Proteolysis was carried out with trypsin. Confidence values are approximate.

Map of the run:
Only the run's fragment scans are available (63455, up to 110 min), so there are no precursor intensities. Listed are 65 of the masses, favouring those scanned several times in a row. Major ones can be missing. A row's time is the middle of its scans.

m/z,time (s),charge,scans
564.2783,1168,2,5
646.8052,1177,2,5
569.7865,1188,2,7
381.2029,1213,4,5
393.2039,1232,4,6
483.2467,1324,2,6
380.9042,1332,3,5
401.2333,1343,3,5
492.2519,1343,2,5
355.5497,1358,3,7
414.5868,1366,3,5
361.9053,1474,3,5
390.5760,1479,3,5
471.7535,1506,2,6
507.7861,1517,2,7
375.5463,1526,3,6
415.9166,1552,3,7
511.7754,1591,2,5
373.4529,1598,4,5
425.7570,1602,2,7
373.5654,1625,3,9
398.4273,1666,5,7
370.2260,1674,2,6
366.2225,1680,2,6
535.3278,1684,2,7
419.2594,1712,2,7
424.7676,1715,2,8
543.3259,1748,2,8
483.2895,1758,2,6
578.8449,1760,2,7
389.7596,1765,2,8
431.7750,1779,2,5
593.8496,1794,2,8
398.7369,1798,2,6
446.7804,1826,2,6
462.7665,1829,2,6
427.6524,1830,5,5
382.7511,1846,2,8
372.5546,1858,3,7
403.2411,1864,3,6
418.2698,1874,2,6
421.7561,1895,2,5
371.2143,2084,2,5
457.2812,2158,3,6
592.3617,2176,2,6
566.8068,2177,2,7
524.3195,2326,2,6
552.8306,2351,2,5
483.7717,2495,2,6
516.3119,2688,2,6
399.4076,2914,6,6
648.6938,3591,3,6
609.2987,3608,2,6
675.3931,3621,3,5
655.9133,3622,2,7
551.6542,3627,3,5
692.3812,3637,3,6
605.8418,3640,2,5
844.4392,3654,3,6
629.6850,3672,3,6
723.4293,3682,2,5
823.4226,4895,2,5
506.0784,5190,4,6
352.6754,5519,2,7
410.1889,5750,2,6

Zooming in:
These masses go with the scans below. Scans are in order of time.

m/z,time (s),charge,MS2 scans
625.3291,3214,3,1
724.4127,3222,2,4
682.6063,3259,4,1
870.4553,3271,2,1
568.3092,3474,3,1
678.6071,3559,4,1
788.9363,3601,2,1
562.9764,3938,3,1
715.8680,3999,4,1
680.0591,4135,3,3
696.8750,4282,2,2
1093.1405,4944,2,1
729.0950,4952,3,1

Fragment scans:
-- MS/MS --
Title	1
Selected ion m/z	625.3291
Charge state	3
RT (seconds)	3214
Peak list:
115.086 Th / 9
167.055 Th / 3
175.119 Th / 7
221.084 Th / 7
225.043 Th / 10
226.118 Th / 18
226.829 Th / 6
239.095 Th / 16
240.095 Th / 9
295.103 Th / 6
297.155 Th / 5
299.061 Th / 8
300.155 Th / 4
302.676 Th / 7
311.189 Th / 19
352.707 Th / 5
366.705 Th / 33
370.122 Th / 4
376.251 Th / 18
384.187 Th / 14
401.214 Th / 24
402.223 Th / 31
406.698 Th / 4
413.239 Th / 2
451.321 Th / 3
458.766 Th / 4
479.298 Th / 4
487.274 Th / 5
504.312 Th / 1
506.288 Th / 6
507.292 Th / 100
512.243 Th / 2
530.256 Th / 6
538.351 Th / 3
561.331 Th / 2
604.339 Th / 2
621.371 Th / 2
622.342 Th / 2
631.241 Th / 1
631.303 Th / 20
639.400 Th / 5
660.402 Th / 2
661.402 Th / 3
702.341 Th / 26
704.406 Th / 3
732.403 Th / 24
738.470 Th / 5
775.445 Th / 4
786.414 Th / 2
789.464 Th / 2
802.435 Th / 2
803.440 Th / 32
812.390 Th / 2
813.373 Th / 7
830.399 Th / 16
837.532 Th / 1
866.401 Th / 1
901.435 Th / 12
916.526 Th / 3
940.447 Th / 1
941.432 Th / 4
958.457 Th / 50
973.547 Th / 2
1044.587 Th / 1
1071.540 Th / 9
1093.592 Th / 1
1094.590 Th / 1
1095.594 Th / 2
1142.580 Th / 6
Putative peptide: [TMTpro]-AMPQALGAQATEPER
Conf.: almost certain
Labelled peaks: 175.119: y1, 226.118: internal PQ, 297.155: internal PQA, 376.251: b1, 384.187: y3-NH3, 401.214: y3, 406.698: y7-H2O²⁺, 479.298: a2, 507.292: b2, 512.243: y4-H2O, 530.256: y4, 604.339: b3, 631.303: y5, 702.341: y6, 704.406: a4, 732.403: b4, 775.445: a5, 786.414: b5-NH3, 803.440: b5, 812.390: y7-H2O, 813.373: y7-NH3, 830.399: y7, 901.435: y8, 916.526: b6, 940.447: y9-H2O, 941.432: y9-NH3, 958.457: y9, 973.547: b7, 1044.587: b8, 1071.540: y10, 1142.580: y11

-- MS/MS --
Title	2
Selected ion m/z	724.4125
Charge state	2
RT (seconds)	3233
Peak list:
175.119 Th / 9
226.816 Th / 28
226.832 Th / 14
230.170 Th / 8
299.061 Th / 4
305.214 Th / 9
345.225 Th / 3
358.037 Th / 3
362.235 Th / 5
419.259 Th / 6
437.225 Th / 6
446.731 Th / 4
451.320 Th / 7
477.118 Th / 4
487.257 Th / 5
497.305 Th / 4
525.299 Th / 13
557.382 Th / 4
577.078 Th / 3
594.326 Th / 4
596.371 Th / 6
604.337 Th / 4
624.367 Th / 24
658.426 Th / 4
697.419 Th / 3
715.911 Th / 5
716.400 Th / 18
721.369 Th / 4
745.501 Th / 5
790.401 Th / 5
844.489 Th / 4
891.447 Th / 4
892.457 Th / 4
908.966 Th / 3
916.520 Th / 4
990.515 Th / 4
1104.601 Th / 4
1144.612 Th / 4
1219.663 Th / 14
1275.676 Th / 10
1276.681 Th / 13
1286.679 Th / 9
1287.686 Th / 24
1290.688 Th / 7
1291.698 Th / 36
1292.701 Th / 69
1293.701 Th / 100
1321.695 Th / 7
Putative peptide: [TMTpro]-NNAGETVLLGR
Conf.: highly likely
Labelled peaks: 175.119: y1, 305.214: cleaved tag, 345.225: y3, 419.259: b1, 557.382: y5, 604.337: b3, 658.426: y6, 790.401: b5, 844.489: y8, 891.447: b6, 990.515: b7

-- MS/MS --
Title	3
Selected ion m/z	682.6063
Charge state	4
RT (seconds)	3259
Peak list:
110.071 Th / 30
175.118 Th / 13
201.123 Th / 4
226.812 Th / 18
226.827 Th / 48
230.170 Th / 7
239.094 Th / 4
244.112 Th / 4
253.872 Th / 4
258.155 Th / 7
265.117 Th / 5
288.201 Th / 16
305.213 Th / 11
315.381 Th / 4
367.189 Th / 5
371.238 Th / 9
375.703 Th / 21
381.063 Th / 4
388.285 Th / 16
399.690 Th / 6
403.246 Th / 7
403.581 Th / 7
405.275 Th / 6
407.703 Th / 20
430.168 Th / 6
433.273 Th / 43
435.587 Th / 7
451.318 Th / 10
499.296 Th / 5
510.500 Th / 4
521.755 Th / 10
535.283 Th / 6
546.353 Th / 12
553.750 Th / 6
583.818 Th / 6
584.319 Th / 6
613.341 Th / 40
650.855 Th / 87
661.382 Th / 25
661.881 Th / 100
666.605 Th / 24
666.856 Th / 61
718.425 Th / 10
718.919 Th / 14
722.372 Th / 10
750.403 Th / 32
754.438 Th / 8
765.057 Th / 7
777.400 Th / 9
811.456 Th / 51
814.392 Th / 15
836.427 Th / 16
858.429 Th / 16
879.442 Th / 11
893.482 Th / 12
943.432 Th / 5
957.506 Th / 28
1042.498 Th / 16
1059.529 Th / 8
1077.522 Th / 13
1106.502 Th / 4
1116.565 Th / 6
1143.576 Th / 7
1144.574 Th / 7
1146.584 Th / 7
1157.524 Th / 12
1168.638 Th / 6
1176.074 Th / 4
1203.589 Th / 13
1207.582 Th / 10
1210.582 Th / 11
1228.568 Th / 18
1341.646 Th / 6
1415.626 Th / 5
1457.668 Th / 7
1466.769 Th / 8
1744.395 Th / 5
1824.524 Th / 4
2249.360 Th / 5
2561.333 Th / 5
Putative peptide: [TMTpro]-QLDNK[TMTpro]DIADYEHNQLM[Oxidation]R
Conf.: almost certain
Labelled peaks: 110.071: H immonium, 175.118: y1, 258.155: y2-CH4SO, 305.213: cleaved tag, 371.238: y3-CH4SO, 375.703: y6-CH4SO²⁺, 405.275: a1, 407.703: y6²⁺, 430.168: internal YEH, 433.273: b1, 499.296: y4-CH4SO, 521.755: y8-CH4SO²⁺, 546.353: b2, 553.750: y8²⁺, 613.341: y5-CH4SO, 661.382: b3, 661.881: b6²⁺, 666.605: parent-CH4SO⁴⁺, 666.856: parent-CH4SO⁴⁺ iso1, 718.425: b7²⁺, 722.372: b13³⁺, 750.403: y6-CH4SO, 765.057: b14³⁺, 777.400: internal DNK[TMTpro]D, 811.456: b9²⁺, 814.392: y6, 879.442: y7-CH4SO, 943.432: y7, 957.506: b11²⁺, 1042.498: y8-CH4SO, 1106.502: y8, 1157.524: y9-CH4SO, 1228.568: y10-CH4SO, 1341.646: y11-CH4SO

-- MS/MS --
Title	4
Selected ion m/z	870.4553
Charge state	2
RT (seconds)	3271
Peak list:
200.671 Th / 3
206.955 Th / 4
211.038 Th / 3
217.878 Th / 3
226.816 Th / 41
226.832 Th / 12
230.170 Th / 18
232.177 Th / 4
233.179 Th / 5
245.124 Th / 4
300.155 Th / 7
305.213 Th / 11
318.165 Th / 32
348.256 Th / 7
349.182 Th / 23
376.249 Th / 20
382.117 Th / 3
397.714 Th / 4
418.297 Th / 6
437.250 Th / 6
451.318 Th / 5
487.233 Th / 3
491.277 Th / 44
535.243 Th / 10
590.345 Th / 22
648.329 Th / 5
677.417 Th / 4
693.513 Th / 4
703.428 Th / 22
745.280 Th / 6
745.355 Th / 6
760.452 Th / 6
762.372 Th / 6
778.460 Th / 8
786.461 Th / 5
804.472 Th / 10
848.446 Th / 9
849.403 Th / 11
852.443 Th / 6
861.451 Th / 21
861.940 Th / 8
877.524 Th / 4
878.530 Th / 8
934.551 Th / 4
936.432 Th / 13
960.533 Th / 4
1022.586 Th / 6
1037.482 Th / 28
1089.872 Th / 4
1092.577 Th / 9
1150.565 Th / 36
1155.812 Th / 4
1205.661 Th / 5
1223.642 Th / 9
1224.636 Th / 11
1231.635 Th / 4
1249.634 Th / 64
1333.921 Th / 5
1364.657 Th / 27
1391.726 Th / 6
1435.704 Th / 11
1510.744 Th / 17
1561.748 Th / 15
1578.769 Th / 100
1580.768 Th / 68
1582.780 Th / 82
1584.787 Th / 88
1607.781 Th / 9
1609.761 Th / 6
Putative peptide: [TMTpro]-ADVLTSSNLGESSR
Conf.: almost certain
Labelled peaks: 245.124: y2-NH3, 300.155: internal LGE, 305.213: cleaved tag, 348.256: a1, 349.182: y3, 376.249: b1, 491.277: b2, 535.243: y5, 590.345: b3, 648.329: y6, 703.428: b4, 762.372: y7, 786.461: b5-H2O, 804.472: b5, 849.403: y8, 861.451: parent-H2O²⁺, 861.940: parent-NH3²⁺, 936.432: y9, 960.533: b7-H2O, 1037.482: y10, 1092.577: b8, 1150.565: y11, 1205.661: b9, 1249.634: y12, 1364.657: y13, 1391.726: b11
Likely also present: [TMTpro]-LGTTTVGSSDPTPTT, charge 2, m/z 869.95; its peaks: 318.165: y3, 677.417: b4, 778.460: b5, 877.524: b6, 934.551: b7, 1223.642: b10

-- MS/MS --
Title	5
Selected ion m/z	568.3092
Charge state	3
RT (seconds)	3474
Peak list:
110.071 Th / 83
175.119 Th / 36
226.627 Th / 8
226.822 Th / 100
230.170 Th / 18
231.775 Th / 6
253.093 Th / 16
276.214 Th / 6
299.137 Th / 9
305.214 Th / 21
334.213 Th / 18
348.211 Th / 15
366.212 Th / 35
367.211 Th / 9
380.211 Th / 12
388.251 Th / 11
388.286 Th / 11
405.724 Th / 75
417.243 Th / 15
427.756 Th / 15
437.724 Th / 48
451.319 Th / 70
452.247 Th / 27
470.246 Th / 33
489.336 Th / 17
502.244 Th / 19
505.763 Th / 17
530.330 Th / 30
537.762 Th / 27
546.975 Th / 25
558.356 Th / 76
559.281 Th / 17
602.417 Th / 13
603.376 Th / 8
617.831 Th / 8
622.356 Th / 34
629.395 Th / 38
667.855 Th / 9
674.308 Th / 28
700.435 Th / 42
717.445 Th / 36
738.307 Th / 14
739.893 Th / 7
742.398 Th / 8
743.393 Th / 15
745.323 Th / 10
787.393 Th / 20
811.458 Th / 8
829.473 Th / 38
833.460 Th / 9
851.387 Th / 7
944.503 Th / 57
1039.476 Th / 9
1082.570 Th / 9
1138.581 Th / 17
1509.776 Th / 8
Putative peptide: [TMTpro]-M[Oxidation]LGHDEAVLLER
Conf.: almost certain
Labelled peaks: 110.071: H immonium, 175.119: y1, 305.214: cleaved tag, 380.211: b4²⁺, 417.243: y3, 437.724: b5²⁺, 452.247: b1, 502.244: b6²⁺, 530.330: y4, 537.762: b7²⁺, 546.975: parent-CH4SO³⁺, 558.356: b3-CH4SO, 617.831: y11-NH3²⁺, 622.356: b3, 629.395: y5, 700.435: y6, 811.458: y7-H2O, 829.473: y7, 944.503: y8, 1138.581: y10

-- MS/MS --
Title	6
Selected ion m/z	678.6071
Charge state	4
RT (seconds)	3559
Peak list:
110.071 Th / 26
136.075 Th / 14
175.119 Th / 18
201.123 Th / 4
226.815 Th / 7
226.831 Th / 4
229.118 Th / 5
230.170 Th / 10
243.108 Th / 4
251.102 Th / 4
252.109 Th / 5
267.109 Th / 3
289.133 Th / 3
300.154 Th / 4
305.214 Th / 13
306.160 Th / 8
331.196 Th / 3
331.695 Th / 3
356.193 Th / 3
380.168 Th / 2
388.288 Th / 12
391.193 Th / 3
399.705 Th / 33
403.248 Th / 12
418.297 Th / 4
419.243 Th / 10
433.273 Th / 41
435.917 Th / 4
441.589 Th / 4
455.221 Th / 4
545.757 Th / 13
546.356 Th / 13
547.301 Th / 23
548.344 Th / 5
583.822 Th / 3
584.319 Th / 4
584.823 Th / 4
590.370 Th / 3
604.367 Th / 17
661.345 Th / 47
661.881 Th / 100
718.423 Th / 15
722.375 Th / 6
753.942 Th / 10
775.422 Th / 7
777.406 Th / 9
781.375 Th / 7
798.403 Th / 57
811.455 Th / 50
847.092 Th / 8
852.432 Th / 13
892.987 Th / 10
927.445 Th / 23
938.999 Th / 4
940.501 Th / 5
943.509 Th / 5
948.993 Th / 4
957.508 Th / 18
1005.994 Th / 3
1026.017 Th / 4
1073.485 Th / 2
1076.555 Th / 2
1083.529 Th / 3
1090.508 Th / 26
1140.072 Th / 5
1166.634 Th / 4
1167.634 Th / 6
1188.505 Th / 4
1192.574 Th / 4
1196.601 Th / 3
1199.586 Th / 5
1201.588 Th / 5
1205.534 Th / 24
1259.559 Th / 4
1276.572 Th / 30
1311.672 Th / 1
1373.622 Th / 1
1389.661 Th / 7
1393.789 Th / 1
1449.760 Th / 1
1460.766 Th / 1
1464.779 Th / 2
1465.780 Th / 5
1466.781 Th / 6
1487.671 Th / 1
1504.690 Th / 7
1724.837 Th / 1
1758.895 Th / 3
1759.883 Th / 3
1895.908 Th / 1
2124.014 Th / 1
Against scan 3, the neutral mass is about 16.00 Da lighter. Shared peaks include scan 3's b1, b2, b6²⁺, b7²⁺, b9²⁺, b11²⁺, b13³⁺ and y1. Shifted by that mass, divided by the ion's charge: scan 3's y6 to 798.403, y6²⁺ to 399.705, y7 to 927.445, y8 to 1090.508, y8²⁺ to 545.757.
Putative peptide: [TMTpro]-QLDNK[TMTpro]DIADYEHNQLMR
Conf.: almost certain
Labelled peaks: 110.071: H immonium, 136.075: Y immonium, 175.119: y1, 201.123: internal LD-CO, 229.118: internal LD, 243.108: internal NQ, 252.109: internal HN, 267.109: internal EH, 289.133: y2-NH3, 300.154: internal DIA, 305.214: cleaved tag, 306.160: y2, 356.193: internal NQL, 380.168: internal HNQ, 391.193: y6-NH3²⁺, 399.705: y6²⁺, 419.243: y3, 433.273: b1, 455.221: y7-H2O²⁺, 545.757: y8²⁺, 546.356: b2, 547.301: y4, 604.367: b5²⁺, 661.345: y5, 661.881: b6²⁺, 718.423: b7²⁺, 722.375: b13³⁺, 753.942: b8²⁺, 775.422: b4, 777.406: internal DNK[TMTpro]D, 781.375: y6-NH3, 798.403: y6, 811.455: b9²⁺, 892.987: b10²⁺, 927.445: y7, 948.993: b11-NH3²⁺, 957.508: b11²⁺, 1026.017: y14²⁺, 1073.485: y8-NH3, 1083.529: y15²⁺, 1090.508: y8, 1140.072: y16²⁺, 1188.505: y9-NH3, 1205.534: y9, 1276.572: y10, 1389.661: y11, 1504.690: y12

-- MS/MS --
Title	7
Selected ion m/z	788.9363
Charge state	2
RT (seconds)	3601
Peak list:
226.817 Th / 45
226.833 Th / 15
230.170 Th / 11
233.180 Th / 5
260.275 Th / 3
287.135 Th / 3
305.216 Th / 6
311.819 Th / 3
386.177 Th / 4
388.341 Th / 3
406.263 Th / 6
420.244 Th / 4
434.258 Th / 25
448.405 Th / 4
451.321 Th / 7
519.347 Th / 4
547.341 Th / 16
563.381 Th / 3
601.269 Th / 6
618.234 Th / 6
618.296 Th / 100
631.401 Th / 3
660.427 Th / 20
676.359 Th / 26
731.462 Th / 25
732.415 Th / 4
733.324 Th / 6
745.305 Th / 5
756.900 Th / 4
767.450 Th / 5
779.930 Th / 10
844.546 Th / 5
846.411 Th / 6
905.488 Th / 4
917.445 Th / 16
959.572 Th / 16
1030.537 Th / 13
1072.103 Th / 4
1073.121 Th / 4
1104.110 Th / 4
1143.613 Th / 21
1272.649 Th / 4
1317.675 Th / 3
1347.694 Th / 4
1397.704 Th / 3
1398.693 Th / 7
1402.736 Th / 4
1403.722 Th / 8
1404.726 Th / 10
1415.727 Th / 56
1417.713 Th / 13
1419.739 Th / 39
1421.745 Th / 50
Putative peptide: [TMTpro]-ELIAIDGSANNR
Conf.: almost certain
Labelled peaks: 305.216: cleaved tag, 386.177: y3-NH3, 406.263: a1, 434.258: b1, 519.347: a2, 547.341: b2, 601.269: y6-NH3, 618.296: y6, 660.427: b3, 731.462: b4, 733.324: y7, 779.930: parent-H2O²⁺, 844.546: b5, 846.411: y8, 917.445: y9, 959.572: b6, 1030.537: y10, 1143.613: y11

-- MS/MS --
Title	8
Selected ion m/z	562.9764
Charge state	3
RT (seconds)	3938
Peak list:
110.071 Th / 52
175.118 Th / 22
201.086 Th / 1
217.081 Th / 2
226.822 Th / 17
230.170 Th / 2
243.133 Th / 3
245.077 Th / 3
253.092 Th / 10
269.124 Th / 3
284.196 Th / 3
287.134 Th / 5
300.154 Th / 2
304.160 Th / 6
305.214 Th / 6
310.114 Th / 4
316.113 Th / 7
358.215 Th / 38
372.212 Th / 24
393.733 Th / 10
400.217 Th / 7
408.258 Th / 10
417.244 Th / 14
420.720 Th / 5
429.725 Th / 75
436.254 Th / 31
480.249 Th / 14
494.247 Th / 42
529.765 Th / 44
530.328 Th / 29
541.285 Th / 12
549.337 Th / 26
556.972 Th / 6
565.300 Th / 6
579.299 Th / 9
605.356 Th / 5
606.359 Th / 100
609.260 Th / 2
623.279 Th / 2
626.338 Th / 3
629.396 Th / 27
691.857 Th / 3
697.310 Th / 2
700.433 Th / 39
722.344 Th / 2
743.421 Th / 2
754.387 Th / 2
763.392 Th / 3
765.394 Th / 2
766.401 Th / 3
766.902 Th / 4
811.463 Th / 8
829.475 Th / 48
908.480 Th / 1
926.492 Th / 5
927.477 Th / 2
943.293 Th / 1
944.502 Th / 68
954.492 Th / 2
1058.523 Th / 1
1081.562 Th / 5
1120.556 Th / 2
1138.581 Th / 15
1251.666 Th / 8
Relative to scan 5, this peptide measures about 16.00 Da lighter. Recurring here: scan 5's y1, y3, y4, y5, y6, y7, y8 and y10. Shifted by that mass, divided by the ion's charge: that scan's b1 to 436.254, b3 to 606.359, b4²⁺ to 372.212, b5²⁺ to 429.725, b6²⁺ to 494.247.
Putative peptide: [TMTpro]-MLGHDEAVLLER
Conf.: almost certain
Labelled peaks: 110.071: H immonium, 175.118: y1, 201.086: internal EA, 217.081: internal DE-CO, 243.133: internal LE, 245.077: internal DE, 253.092: internal HD, 284.196: internal AVL, 287.134: y2-NH3, 300.154: internal EAV, 304.160: y2, 305.214: cleaved tag, 310.114: internal GHD, 316.113: internal DEA, 372.212: b4²⁺, 400.217: y3-NH3, 408.258: a1, 417.244: y3, 420.720: b5-H2O²⁺, 429.725: b5²⁺, 436.254: b1, 494.247: b6²⁺, 529.765: b7²⁺, 530.328: y4, 541.285: y9²⁺, 549.337: b2, 556.972: parent-H2O³⁺, 579.299: b8²⁺, 606.359: b3, 626.338: y11²⁺, 629.396: y5, 700.433: y6, 743.421: b4, 811.463: y7-H2O, 829.475: y7, 926.492: y8-H2O, 927.477: y8-NH3, 944.502: y8, 1058.523: b7, 1081.562: y9, 1138.581: y10, 1251.666: y11

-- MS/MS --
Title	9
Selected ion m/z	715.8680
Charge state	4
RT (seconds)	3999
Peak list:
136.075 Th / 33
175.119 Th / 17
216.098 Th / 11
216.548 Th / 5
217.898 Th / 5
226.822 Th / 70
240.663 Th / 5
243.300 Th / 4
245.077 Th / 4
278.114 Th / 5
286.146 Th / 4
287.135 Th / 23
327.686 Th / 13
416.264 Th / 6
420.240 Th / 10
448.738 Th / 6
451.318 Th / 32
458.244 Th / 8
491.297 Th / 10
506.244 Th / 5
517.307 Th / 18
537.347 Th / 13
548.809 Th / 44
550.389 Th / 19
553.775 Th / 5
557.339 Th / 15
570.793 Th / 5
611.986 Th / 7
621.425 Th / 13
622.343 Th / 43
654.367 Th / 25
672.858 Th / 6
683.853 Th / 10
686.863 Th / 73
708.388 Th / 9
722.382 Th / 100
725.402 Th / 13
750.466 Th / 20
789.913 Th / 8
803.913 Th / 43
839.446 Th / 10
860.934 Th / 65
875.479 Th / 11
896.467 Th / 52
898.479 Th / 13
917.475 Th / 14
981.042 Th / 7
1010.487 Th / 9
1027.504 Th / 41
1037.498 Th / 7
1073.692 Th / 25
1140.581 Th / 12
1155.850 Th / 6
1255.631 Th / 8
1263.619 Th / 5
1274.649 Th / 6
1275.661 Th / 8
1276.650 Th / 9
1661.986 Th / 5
Putative peptide: [TMTpro]-DEK[TMTpro]DFEAYNLMGNAHTLQR
Conf.: almost certain
Labelled peaks: 136.075: Y immonium, 175.119: y1, 278.114: internal YN, 327.686: y5²⁺, 416.264: y3, 420.240: b1, 448.738: y8²⁺, 491.297: b3²⁺, 517.307: y4, 548.809: b4²⁺, 622.343: b5²⁺, 654.367: y5, 686.863: b6²⁺, 722.382: b7²⁺, 725.402: y6, 803.913: b8²⁺, 839.446: y7, 860.934: b9²⁺, 896.467: y8, 917.475: b10²⁺, 1010.487: y9-NH3, 1027.504: y9, 1140.581: y10

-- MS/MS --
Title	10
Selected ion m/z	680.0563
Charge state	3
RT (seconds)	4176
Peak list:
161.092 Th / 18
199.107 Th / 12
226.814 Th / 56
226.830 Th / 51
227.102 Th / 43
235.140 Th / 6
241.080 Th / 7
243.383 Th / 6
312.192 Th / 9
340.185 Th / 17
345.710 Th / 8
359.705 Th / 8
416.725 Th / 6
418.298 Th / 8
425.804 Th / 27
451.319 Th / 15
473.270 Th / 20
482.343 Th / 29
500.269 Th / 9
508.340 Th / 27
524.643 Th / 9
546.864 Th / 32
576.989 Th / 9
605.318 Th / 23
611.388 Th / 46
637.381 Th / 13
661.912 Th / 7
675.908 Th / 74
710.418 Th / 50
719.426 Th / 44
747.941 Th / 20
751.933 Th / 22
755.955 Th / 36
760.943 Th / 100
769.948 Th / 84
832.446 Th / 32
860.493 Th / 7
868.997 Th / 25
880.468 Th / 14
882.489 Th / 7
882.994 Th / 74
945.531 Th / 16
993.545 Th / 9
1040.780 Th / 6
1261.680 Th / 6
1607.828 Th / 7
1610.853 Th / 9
Putative peptide: [TMTpro]-LK[TMTpro]IEEESTPEIAA
Conf.: almost certain
Labelled peaks: 161.092: y2, 199.107: internal TP, 227.102: internal PE, 340.185: internal PEI, 418.298: b1, 425.804: b2²⁺, 482.343: b3²⁺, 500.269: y5, 546.864: b4²⁺, 611.388: b5²⁺, 675.908: b6²⁺, 710.418: b7-H2O²⁺, 719.426: b7²⁺, 760.943: b8-H2O²⁺, 769.948: b8²⁺, 882.994: b10²⁺
Likely also present: [TMTpro]-GQDINLVLNEEGK[TMTpro], charge 3, m/z 679.72; its peaks: 451.319: y1, 508.340: y2, 605.318: b3, 637.381: y3, 832.446: b5, 880.468: y5, 945.531: b6, 993.545: y6

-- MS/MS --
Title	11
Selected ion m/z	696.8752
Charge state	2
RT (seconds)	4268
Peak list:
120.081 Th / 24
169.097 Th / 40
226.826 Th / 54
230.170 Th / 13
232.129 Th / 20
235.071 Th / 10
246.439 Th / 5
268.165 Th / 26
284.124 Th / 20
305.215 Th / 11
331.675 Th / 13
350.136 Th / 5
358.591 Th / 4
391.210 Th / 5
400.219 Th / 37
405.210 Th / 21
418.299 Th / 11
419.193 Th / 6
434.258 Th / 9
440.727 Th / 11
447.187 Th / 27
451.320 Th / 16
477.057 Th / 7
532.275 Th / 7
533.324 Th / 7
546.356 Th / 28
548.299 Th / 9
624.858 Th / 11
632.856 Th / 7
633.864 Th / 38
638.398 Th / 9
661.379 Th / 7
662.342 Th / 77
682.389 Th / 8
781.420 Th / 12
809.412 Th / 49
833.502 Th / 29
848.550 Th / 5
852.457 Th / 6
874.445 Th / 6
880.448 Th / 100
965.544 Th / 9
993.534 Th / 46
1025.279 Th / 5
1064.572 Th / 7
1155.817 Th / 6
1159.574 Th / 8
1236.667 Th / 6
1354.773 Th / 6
Putative peptide: [TMTpro]-ENNFALPAVN
Conf.: almost certain
Labelled peaks: 120.081: F immonium, 169.097: internal PA, 232.129: y2, 268.165: internal PAV, 305.215: cleaved tag, 400.219: y4, 434.258: b1, 548.299: b2, 662.342: b3, 781.420: a4, 809.412: b4, 852.457: a5, 880.448: b5, 965.544: a6, 993.534: b6

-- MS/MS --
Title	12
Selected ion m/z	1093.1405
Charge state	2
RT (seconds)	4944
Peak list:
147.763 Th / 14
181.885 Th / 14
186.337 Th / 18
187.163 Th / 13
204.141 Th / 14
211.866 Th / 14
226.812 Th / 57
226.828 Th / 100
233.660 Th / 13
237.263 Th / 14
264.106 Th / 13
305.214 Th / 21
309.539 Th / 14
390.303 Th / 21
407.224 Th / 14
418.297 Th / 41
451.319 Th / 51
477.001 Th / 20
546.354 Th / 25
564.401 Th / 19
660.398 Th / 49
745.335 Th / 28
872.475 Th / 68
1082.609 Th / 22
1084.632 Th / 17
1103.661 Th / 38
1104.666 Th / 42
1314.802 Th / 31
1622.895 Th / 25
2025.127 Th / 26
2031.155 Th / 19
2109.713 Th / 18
Putative peptide: [TMTpro]-IQNPDPLPLEEAIK[TMTpro]
Conf.: almost certain
Labelled peaks: 305.214: cleaved tag, 390.303: a1, 418.297: b1, 451.319: y1, 546.354: b2, 564.401: y2, 660.398: b3, 872.475: b5, 1082.609: b7, 1084.632: parent-NH3²⁺, 1103.661: y7, 1104.666: y7 iso1, 1622.895: y12-NH3

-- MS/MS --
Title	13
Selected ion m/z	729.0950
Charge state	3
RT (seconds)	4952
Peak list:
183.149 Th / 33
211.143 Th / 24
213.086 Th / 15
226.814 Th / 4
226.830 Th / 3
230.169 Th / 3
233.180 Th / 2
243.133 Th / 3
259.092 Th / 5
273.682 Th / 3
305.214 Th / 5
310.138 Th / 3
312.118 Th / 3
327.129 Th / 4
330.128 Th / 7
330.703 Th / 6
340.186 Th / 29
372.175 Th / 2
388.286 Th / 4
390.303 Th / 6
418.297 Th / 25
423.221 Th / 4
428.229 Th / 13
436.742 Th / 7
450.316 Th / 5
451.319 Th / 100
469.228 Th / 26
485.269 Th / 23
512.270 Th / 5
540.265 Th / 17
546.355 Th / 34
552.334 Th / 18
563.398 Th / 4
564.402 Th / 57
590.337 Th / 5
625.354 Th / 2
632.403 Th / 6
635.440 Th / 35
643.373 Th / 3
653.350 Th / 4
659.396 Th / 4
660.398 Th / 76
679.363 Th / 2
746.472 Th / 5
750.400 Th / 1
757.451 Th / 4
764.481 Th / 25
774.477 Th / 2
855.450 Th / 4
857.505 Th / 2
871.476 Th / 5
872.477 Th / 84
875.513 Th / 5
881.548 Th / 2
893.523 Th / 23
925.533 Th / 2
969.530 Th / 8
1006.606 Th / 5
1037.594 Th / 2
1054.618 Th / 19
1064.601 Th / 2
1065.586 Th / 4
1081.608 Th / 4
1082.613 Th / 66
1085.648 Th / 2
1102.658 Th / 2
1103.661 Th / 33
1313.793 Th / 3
Same neutral mass as scan 12, at another charge and at about the same time. The peaks in common include that scan's b1, b2, b3, b5, b7, y1, y2 and y7.
Putative peptide: [TMTpro]-IQNPDPLPLEEAIK[TMTpro]
Conf.: almost certain
Labelled peaks: 183.149: internal PL-CO, 211.143: internal PL, 213.086: internal PD, 243.133: internal LE, 259.092: internal EE, 305.214: cleaved tag, 310.138: internal PDP, 312.118: internal EEA-H2O, 327.129: internal NPD, 330.128: internal EEA, 340.186: internal PLE, 372.175: internal LEE, 390.303: a1, 418.297: b1, 423.221: internal PDPL, 451.319: y1, 469.228: internal PLEE, 540.265: internal PLEEA, 546.355: b2, 552.334: y7²⁺, 564.402: y2, 632.403: a3, 635.440: y3, 643.373: b3-NH3, 653.350: internal PLEEAI, 660.398: b3, 679.363: internal PLPLEE, 746.472: y4-H2O, 757.451: b4, 764.481: y4, 855.450: b5-NH3, 872.477: b5, 875.513: y5-H2O, 893.523: y5, 969.530: b6, 1006.606: y6, 1054.618: a7, 1064.601: b7-H2O, 1065.586: b7-NH3, 1082.613: b7, 1085.648: y7-H2O, 1103.661: y7, 1313.793: y9

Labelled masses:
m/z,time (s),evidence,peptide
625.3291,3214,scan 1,[TMTpro]-AMPQALGAQATEPER
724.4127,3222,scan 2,[TMTpro]-NNAGETVLLGR
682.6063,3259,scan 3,[TMTpro]-QLDNK[TMTpro]DIADYEHNQLM[Oxidation]R
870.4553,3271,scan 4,[TMTpro]-ADVLTSSNLGESSR
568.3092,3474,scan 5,[TMTpro]-M[Oxidation]LGHDEAVLLER
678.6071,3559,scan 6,[TMTpro]-QLDNK[TMTpro]DIADYEHNQLMR
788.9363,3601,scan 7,[TMTpro]-ELIAIDGSANNR
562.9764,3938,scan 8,[TMTpro]-MLGHDEAVLLER
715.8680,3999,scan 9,[TMTpro]-DEK[TMTpro]DFEAYNLMGNAHTLQR
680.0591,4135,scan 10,[TMTpro]-LK[TMTpro]IEEESTPEIAA
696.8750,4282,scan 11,[TMTpro]-ENNFALPAVN
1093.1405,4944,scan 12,[TMTpro]-IQNPDPLPLEEAIK[TMTpro]
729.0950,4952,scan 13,[TMTpro]-IQNPDPLPLEEAIK[TMTpro]